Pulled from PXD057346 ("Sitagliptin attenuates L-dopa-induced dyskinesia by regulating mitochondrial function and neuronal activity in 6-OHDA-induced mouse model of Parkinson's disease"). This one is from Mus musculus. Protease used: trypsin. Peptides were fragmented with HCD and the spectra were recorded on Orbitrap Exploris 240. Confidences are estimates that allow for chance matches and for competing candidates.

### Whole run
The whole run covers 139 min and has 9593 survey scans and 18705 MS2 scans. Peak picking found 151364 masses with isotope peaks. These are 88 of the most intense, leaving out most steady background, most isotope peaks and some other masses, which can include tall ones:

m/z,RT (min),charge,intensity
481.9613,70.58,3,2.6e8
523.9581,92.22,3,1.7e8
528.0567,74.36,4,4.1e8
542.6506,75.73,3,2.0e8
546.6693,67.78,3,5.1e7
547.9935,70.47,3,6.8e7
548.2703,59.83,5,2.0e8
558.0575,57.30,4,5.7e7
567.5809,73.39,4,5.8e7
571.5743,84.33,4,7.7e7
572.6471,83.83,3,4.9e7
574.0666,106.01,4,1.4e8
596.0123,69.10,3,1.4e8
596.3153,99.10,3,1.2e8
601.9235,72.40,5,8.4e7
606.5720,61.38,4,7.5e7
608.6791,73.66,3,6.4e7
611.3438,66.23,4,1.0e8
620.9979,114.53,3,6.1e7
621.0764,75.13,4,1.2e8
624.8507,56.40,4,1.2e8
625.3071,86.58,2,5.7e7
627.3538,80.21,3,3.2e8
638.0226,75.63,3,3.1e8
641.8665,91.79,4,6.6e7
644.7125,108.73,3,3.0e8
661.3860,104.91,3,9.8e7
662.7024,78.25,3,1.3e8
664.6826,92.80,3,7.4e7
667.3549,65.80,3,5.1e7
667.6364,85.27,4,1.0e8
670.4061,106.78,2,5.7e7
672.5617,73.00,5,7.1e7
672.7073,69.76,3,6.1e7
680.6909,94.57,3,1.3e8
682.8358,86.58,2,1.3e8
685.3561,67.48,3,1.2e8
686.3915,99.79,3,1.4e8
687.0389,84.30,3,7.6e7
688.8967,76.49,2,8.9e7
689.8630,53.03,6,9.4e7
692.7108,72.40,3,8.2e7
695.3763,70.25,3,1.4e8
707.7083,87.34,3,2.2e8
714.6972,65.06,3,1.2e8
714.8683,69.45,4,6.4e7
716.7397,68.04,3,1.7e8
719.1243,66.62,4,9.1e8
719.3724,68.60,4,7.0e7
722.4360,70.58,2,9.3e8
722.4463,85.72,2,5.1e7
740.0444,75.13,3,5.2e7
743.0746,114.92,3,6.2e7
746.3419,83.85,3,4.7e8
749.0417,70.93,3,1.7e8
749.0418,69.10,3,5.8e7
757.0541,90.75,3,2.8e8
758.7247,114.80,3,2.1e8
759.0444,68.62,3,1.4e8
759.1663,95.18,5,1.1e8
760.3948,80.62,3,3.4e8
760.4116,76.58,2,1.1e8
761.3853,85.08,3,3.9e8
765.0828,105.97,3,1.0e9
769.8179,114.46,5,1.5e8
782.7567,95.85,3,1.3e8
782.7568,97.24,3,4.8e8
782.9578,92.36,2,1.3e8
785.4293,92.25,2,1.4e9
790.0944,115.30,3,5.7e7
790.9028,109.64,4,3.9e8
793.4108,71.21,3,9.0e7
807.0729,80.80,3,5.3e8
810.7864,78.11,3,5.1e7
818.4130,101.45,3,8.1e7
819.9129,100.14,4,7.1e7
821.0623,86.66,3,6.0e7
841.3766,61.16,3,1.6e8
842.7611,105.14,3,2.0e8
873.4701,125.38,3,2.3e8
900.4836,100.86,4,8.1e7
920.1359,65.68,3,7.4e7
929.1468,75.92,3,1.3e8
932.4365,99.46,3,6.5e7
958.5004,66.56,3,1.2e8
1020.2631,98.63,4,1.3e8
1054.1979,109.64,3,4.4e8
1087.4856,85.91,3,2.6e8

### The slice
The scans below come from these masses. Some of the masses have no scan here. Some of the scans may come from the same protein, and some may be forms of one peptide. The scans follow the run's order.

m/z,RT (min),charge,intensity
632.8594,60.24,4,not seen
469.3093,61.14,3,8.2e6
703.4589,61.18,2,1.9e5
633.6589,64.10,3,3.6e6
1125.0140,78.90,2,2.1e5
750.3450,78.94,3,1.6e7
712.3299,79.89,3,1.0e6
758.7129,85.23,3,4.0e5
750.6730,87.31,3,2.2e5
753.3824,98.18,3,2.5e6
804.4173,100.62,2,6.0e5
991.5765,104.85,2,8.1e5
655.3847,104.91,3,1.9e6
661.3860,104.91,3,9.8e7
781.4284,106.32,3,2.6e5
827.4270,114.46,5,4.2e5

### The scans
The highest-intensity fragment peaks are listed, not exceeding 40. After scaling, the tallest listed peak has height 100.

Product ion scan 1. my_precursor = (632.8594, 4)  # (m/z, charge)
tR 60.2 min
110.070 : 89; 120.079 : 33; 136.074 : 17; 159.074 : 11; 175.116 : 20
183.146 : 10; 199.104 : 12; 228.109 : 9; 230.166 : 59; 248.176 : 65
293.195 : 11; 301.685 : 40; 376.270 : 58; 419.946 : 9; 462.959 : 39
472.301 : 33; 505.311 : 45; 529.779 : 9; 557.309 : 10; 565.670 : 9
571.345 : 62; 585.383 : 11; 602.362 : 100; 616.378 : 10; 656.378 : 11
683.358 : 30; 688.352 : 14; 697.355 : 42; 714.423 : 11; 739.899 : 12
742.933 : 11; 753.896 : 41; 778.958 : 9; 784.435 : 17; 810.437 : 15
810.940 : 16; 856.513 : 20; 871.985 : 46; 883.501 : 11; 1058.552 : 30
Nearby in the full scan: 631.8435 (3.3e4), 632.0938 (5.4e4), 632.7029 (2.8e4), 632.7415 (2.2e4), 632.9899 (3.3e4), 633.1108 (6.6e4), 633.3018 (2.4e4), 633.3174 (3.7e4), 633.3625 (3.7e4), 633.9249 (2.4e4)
Match: NK(+229.16)LEESQPTHLIPPLPEK(+229.16) (confidence 99%)
Peak labels: y1 at 376.27; y2 at 505.31; y3 at 602.36; y3^2+ at 301.69; b2 at 472.30; b3 at 585.38; b3^2+ at 293.20; b4 at 714.42; b7 at 1058.55; b7^2+ at 529.78; b10^2+ at 697.36; b11^2+ at 753.90; b12^2+ at 810.44; b10-H2O^2+ at 688.35; internal-PT at 199.10; imm H at 110.07; whole tag at 230.17; b12^2+ M+1 at 810.94

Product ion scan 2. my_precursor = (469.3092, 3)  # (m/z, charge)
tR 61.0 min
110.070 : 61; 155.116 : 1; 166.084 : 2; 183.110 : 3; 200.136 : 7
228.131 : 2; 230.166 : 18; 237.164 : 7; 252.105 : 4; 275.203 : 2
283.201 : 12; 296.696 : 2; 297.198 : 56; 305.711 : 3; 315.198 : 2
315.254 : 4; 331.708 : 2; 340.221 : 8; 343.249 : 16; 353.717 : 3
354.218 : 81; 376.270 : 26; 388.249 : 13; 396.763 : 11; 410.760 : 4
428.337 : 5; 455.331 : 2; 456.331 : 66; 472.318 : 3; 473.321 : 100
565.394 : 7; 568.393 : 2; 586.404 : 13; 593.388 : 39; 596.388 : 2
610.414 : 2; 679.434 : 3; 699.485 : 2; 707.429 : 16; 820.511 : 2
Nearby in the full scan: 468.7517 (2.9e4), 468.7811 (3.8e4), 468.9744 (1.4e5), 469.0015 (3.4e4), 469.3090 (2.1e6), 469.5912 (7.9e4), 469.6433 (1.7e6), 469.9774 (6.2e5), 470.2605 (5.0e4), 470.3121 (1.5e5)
Match: (+229.16)-LLHNILPK(+229.16) (confidence 99%)
Peak labels: y1 at 376.27; y2 at 473.32; y2^2+ at 237.16; y3 at 586.40; y4 at 699.49; b1 at 343.25; b2 at 456.33; b3 at 593.39; b3^2+ at 297.20; b4 at 707.43; b4^2+ at 354.22; b5 at 820.51; b5^2+ at 410.76; y3-H2O at 568.39; a1 at 315.25; a2 at 428.34; a3 at 565.39; a4 at 679.43; internal-NI-CO at 200.14; internal-NI at 228.13; internal-HN at 252.11; imm H at 110.07; whole tag at 230.17

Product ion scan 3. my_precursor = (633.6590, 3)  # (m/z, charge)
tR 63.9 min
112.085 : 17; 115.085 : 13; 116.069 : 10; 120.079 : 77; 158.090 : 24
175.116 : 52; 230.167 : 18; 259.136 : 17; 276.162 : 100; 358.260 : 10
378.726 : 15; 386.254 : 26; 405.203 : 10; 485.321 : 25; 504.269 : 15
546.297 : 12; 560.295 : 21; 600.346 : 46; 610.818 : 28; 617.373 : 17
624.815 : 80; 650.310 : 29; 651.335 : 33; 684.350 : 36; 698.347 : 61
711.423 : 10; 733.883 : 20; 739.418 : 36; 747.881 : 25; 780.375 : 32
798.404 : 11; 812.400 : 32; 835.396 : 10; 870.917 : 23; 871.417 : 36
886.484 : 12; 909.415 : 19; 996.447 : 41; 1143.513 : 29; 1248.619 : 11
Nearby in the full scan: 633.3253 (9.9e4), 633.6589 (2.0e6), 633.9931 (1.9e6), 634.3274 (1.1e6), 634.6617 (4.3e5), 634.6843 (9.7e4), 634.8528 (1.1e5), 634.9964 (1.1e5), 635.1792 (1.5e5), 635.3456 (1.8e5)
Match: (+229.16)-GVVDRFSEEFVETR (confidence 99%)
Peak labels: y1 at 175.12; y2 at 276.16; y3 at 405.20; y4 at 504.27; y5 at 651.34; y6 at 780.38; y7 at 909.42; y8 at 996.45; y9 at 1143.51; y10^2+ at 650.31; b2 at 386.25; b3 at 485.32; b4 at 600.35; b5^2+ at 378.73; b8^2+ at 560.30; b9 at 1248.62; b9^2+ at 624.82; b10^2+ at 698.35; b11^2+ at 747.88; b12^2+ at 812.40; y1-NH3 at 158.09; y2-NH3 at 259.14; b5-NH3 at 739.42; b6-NH3 at 886.48; a2 at 358.26; imm R-NH3 at 112.09; imm F at 120.08; whole tag at 230.17

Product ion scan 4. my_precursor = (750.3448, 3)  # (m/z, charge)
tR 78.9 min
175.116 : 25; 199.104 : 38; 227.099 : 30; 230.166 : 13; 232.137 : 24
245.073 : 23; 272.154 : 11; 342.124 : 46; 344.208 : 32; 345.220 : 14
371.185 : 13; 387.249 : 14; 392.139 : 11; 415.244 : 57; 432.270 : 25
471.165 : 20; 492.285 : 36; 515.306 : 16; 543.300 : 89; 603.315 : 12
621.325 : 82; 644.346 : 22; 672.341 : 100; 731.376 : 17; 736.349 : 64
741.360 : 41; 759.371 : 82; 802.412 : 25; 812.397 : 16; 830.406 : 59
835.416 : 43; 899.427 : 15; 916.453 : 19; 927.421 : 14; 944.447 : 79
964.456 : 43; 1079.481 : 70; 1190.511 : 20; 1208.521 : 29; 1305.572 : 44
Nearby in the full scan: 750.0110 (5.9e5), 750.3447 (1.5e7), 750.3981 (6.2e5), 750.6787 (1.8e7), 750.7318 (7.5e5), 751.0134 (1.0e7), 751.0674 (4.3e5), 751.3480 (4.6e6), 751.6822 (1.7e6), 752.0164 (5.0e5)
Match: (+229.16)-NAQESANPEDEVDEFLGR (confidence 99%)
Peak labels: y1 at 175.12; y2 at 232.14; y3 at 345.22; y4 at 492.29; y5 at 621.33; y6 at 736.35; y7 at 835.42; y8 at 964.46; y9 at 1079.48; y10 at 1208.52; y11 at 1305.57; b1 at 344.21; b2 at 415.24; b3 at 543.30; b4 at 672.34; b5 at 759.37; b6 at 830.41; b7 at 944.45; y5-H2O at 603.32; y10-H2O at 1190.51; b5-H2O at 741.36; b6-H2O at 812.40; b7-NH3 at 927.42; a2 at 387.25; a3 at 515.31; a4 at 644.35; a5 at 731.38; a6 at 802.41; a7 at 916.45; internal-PE-CO at 199.10; internal-PE at 227.10; internal-ED at 245.07; internal-PED at 342.12; internal-DEF at 392.14; internal-PEDE at 471.17; whole tag at 230.17

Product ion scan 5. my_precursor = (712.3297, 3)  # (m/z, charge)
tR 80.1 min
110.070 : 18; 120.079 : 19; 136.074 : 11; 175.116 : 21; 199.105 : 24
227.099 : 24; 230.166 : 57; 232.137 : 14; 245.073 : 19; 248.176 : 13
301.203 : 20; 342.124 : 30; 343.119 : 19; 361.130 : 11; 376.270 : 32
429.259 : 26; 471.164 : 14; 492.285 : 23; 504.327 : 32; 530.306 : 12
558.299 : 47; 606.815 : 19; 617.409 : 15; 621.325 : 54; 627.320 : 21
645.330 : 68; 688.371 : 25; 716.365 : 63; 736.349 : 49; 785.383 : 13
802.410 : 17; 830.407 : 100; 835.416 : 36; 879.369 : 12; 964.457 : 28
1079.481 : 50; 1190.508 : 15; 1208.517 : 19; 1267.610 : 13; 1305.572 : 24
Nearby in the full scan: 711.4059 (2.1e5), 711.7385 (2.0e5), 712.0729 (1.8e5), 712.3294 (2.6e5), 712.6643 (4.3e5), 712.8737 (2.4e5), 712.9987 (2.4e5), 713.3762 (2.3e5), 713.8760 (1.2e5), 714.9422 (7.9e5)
Compared with scan 4, the neutral mass is about 114.05 Da lighter. Shared peaks include that scan's y4, y5, y6, y7, y8, y9, y10 and y11. Shifted by that mass: scan 4's b2 to 301.20 (b1 here), b3 to 429.26 (b2 here), b4 to 558.30 (b3 here), b5 to 645.33 (b4 here), b6 to 716.37 (b5 here).
Match: (+229.16)-AQESANPEDEVDEFLGR (confidence 99%)
Peak labels: y1 at 175.12; y2 at 232.14; y4 at 492.29; y5 at 621.33; y6 at 736.35; y7 at 835.42; y8 at 964.46; y9 at 1079.48; y10 at 1208.52; y11 at 1305.57; b1 at 301.20; b2 at 429.26; b3 at 558.30; b4 at 645.33; b5 at 716.37; b6 at 830.41; y10-H2O at 1190.51; b4-H2O at 627.32; a3 at 530.31; a5 at 688.37; a6 at 802.41; internal-PE-CO at 199.11; internal-PE at 227.10; internal-ED at 245.07; internal-PED at 342.12; internal-PEDE at 471.16; imm F at 120.08; whole tag at 230.17

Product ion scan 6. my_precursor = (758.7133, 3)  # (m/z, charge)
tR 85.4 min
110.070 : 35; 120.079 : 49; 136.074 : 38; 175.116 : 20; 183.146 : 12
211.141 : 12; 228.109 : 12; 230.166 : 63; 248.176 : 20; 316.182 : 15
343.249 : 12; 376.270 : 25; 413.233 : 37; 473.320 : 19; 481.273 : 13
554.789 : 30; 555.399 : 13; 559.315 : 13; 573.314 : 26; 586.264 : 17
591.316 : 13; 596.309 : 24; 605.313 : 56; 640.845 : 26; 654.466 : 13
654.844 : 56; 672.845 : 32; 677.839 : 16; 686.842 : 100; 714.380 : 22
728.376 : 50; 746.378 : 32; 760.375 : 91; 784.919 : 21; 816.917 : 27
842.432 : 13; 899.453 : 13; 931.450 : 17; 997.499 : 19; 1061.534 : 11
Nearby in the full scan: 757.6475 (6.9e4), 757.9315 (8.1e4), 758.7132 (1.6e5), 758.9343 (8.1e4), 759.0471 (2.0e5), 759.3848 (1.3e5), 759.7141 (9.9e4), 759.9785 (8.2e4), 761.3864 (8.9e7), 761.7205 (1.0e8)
Match: (+229.16)-GK(+229.16)GEMM(+15.99)TYFLN(+0.98)GGPPLS (confidence 90%)
Peak labels: y3 at 316.18; y4 at 413.23; b5^2+ at 481.27; b6^2+ at 554.79; b7^2+ at 605.31; b8^2+ at 686.84; b9^2+ at 760.38; b10^2+ at 816.92; b13^2+ at 931.45; b7-H2O^2+ at 596.31; b8-H2O^2+ at 677.84; internal-PL-CO at 183.15; internal-PL at 211.14; imm F at 120.08; imm Y at 136.07; whole tag at 230.17

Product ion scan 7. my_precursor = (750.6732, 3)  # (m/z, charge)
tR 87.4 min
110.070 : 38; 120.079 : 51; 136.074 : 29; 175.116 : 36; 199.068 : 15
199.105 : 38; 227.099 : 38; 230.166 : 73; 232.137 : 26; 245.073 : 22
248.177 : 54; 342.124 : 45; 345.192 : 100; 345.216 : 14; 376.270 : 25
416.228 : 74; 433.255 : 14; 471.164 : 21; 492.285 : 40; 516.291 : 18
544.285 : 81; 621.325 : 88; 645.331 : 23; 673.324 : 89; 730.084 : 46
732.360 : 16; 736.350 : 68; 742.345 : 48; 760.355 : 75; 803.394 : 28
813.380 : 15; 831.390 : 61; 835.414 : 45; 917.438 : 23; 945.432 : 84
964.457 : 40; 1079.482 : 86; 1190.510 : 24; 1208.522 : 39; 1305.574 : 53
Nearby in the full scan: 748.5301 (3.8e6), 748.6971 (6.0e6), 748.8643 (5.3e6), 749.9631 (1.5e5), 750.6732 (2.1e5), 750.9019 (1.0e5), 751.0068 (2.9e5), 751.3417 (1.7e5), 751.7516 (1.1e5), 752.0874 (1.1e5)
Relative to scan 4, this peptide measures about 0.99 Da heavier. Shared peaks include that scan's y4, y5, y6, y7, y8, y9, y10 and y11. Shifted by that mass: that scan's b1 to 345.19, b2 to 416.23, b3 to 544.29, b4 to 673.32, b5 to 760.36.
Match: (+229.16)-N(+0.98)AQESANPEDEVDEFLGR (confidence 99%)
Peak labels: y1 at 175.12; y2 at 232.14; y3 at 345.22; y4 at 492.29; y5 at 621.33; y6 at 736.35; y7 at 835.41; y8 at 964.46; y9 at 1079.48; y10 at 1208.52; y11 at 1305.57; b1 at 345.19; b2 at 416.23; b3 at 544.29; b4 at 673.32; b5 at 760.36; b6 at 831.39; b7 at 945.43; y10-H2O at 1190.51; b5-H2O at 742.35; b6-H2O at 813.38; a3 at 516.29; a4 at 645.33; a5 at 732.36; a6 at 803.39; a7 at 917.44; internal-PE-CO at 199.11; internal-PE at 227.10; internal-ED at 245.07; internal-PED at 342.12; internal-PEDE at 471.16; imm F at 120.08; whole tag at 230.17

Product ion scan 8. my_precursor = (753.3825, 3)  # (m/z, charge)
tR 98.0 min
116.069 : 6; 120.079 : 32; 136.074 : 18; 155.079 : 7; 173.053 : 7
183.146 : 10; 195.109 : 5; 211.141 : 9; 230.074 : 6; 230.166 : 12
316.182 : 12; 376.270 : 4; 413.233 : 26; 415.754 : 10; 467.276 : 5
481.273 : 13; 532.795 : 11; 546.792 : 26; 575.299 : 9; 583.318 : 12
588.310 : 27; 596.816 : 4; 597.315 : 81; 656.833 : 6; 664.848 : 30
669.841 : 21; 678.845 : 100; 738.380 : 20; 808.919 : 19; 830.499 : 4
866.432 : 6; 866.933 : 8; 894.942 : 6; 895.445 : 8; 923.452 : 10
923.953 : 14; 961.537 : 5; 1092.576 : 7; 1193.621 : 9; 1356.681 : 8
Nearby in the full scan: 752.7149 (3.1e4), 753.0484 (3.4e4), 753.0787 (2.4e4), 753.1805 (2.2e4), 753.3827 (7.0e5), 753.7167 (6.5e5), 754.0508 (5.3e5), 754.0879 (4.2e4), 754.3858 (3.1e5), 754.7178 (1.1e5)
Relative to scan 6, this peptide measures about 15.99 Da lighter. Shared peaks include that scan's b5^2+, y3 and y4. Shifted by that mass, divided by the ion's charge: that scan's b6^2+ to 546.79, b7^2+ to 597.32, b8^2+ to 678.85, b10^2+ to 808.92, b13^2+ to 923.45.
Match: (+229.16)-GK(+229.16)GEMMTYFLN(+0.98)GGPPLS (confidence 98%)
Peak labels: y3 at 316.18; y4 at 413.23; b4 at 830.50; b4^2+ at 415.75; b5 at 961.54; b5^2+ at 481.27; b6 at 1092.58; b6^2+ at 546.79; b7 at 1193.62; b7^2+ at 597.32; b8 at 1356.68; b8^2+ at 678.85; b10^2+ at 808.92; b11^2+ at 866.43; b12^2+ at 894.94; b13^2+ at 923.45; b7-H2O^2+ at 588.31; b8-H2O^2+ at 669.84; internal-GP at 155.08; internal-N(+0.98)G at 173.05; internal-PL-CO at 183.15; internal-PP at 195.11; internal-PL at 211.14; internal-N(+0.98)GG at 230.07; imm F at 120.08; imm Y at 136.07; whole tag at 230.17; b11^2+ M+1 at 866.93; b12^2+ M+1 at 895.45; b13^2+ M+1 at 923.95

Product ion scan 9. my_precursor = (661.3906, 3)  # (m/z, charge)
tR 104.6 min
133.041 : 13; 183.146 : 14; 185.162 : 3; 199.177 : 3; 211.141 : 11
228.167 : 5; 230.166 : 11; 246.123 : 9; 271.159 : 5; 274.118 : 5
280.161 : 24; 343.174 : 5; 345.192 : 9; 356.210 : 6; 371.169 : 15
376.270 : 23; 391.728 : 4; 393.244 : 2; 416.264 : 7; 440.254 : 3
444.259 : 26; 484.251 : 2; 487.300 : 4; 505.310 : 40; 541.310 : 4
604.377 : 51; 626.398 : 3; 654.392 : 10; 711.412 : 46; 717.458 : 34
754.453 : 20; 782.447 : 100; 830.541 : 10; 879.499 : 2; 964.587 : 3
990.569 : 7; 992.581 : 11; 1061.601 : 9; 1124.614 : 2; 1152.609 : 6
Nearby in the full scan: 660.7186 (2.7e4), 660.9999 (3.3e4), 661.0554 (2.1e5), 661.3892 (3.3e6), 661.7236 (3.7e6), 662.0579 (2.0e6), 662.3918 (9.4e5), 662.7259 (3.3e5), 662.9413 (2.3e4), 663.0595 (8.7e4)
Match: (+229.16)-DVPLGAPLC(+57.02)IIVEK(+229.16) (confidence 99%)
Peak labels: y1 at 376.27; y2 at 505.31; y3 at 604.38; y4 at 717.46; y5 at 830.54; y6 at 990.57; b1 at 345.19; b2 at 444.26; b3 at 541.31; b4 at 654.39; b5 at 711.41; b6 at 782.45; b7 at 879.50; b8 at 992.58; b9 at 1152.61; y2-H2O at 487.30; a2 at 416.26; a4 at 626.40; a6 at 754.45; a8 at 964.59; a9 at 1124.61; internal-PL-CO at 183.15; internal-PL at 211.14; internal-LC(+57.02)-CO at 246.12; internal-LC(+57.02) at 274.12; internal-PLC(+57.02) at 371.17; internal-PLC(+57.02)I at 484.25; imm C(cam) at 133.04; whole tag at 230.17

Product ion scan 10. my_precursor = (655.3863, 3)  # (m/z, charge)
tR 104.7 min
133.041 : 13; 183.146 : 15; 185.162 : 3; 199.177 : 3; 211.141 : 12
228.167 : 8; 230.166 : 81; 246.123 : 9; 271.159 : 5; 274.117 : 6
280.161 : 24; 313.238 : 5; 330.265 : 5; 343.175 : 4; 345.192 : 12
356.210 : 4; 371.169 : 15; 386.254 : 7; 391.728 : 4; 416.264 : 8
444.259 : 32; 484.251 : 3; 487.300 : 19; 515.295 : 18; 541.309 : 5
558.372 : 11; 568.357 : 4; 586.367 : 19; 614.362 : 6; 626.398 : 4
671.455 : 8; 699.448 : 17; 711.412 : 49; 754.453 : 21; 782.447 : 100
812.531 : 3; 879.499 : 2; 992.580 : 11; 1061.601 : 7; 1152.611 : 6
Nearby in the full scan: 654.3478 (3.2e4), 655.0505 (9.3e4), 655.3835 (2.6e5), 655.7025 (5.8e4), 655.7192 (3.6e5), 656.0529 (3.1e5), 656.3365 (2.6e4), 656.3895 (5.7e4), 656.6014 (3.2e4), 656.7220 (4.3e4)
Relative to scan 9, the neutral mass is about 18.01 Da lighter. The peaks in common include that scan's b1, b2, b3, b5, b6, b7, b8 and b9. Moved by the same mass: scan 9's y2 to 487.30, y3 to 586.37, y4 to 699.45, y5 to 812.53.
Match: (+229.16)-DVPLGAPLC(+57.02)IIVE(-18.01)K(+229.16) (confidence 90%)
Peak labels: y2 at 487.30; y3 at 586.37; y4 at 699.45; y5 at 812.53; b1 at 345.19; b2 at 444.26; b3 at 541.31; b5 at 711.41; b6 at 782.45; b7 at 879.50; b8 at 992.58; b9 at 1152.61; y3-H2O at 568.36; a2 at 416.26; a6 at 754.45; internal-PL-CO at 183.15; internal-PL at 211.14; internal-LC(+57.02)-CO at 246.12; internal-LC(+57.02) at 274.12; internal-PLC(+57.02) at 371.17; internal-PLC(+57.02)I at 484.25; imm C(cam) at 133.04; whole tag at 230.17

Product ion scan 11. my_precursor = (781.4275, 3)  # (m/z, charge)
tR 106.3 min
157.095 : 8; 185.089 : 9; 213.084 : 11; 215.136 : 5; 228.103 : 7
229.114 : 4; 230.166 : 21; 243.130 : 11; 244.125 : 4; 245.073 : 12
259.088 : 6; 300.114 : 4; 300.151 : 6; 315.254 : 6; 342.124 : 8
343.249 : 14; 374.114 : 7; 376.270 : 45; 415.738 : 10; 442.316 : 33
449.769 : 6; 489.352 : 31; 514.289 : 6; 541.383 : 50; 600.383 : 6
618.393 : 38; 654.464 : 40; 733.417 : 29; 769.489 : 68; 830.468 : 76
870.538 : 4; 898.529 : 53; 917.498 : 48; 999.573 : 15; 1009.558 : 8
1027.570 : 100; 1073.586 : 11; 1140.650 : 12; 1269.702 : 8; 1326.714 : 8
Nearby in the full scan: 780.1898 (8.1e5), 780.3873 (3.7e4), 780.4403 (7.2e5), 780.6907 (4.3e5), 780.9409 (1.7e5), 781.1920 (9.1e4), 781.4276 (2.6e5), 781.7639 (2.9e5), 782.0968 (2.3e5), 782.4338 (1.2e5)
Match: (+229.16)-LVVLDEELEGVSPDELK(+229.16) (confidence 99%)
Peak labels: y1 at 376.27; y2 at 489.35; y3 at 618.39; y4 at 733.42; y5 at 830.47; y5^2+ at 415.74; y6 at 917.50; y8 at 1073.59; b1 at 343.25; b2 at 442.32; b3 at 541.38; b4 at 654.46; b5 at 769.49; b6 at 898.53; b7 at 1027.57; b8 at 1140.65; b9 at 1269.70; b10 at 1326.71; y3-H2O at 600.38; b7-H2O at 1009.56; a1 at 315.25; a6 at 870.54; a7 at 999.57; internal-GV at 157.10; internal-SP at 185.09; internal-PD at 213.08; internal-EL-CO at 215.14; internal-LD at 229.11; internal-EL at 243.13; internal-GVS at 244.13; internal-DE at 245.07; internal-EE at 259.09; internal-SPD at 300.11; internal-LEG at 300.15; internal-PDE at 342.12; internal-DEE at 374.11; whole tag at 230.17

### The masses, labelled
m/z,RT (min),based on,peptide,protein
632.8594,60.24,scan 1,NK(+229.16)LEESQPTHLIPPLPEK(+229.16),Snx30
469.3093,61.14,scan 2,(+229.16)-LLHNILPK(+229.16),Adcy5 (or a close relative)
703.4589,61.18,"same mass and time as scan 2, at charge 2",(+229.16)-LLHNILPK(+229.16),Adcy5 (or a close relative)
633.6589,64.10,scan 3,(+229.16)-GVVDRFSEEFVETR,Snx30
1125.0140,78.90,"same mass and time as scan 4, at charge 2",(+229.16)-NAQESANPEDEVDEFLGR,Adcy5
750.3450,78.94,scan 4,(+229.16)-NAQESANPEDEVDEFLGR,Adcy5
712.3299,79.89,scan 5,(+229.16)-AQESANPEDEVDEFLGR,Adcy5
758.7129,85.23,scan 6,(+229.16)-GK(+229.16)GEMM(+15.99)TYFLN(+0.98)GGPPLS,Adcy5
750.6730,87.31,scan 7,(+229.16)-N(+0.98)AQESANPEDEVDEFLGR,Adcy5
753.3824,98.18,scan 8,(+229.16)-GK(+229.16)GEMMTYFLN(+0.98)GGPPLS,Adcy5
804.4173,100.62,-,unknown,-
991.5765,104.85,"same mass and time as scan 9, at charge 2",(+229.16)-DVPLGAPLC(+57.02)IIVEK(+229.16),Dlat
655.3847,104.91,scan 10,(+229.16)-DVPLGAPLC(+57.02)IIVE(-18.01)K(+229.16),Dlat
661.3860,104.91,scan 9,(+229.16)-DVPLGAPLC(+57.02)IIVEK(+229.16),Dlat
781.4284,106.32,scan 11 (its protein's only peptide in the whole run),(+229.16)-LVVLDEELEGVSPDELK(+229.16),Gmfb (rests on one peptide)
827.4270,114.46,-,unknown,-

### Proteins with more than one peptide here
- Scans 1 and 3: 2 peptides of Sorting nexin-30 (Snx30, Q8CE50). These scans cover residues 141-158 and 163-176 of its 437 residues.
- Scans 2, 4, 5, 6, 7 and 8: 4 peptides of Adenylate cyclase type 5 (Adcy5, P84309). These scans cover residues 706-723, 1040-1047 and 1246-1262 of its 1262 residues. 1 of the peptides could also come from a close relative.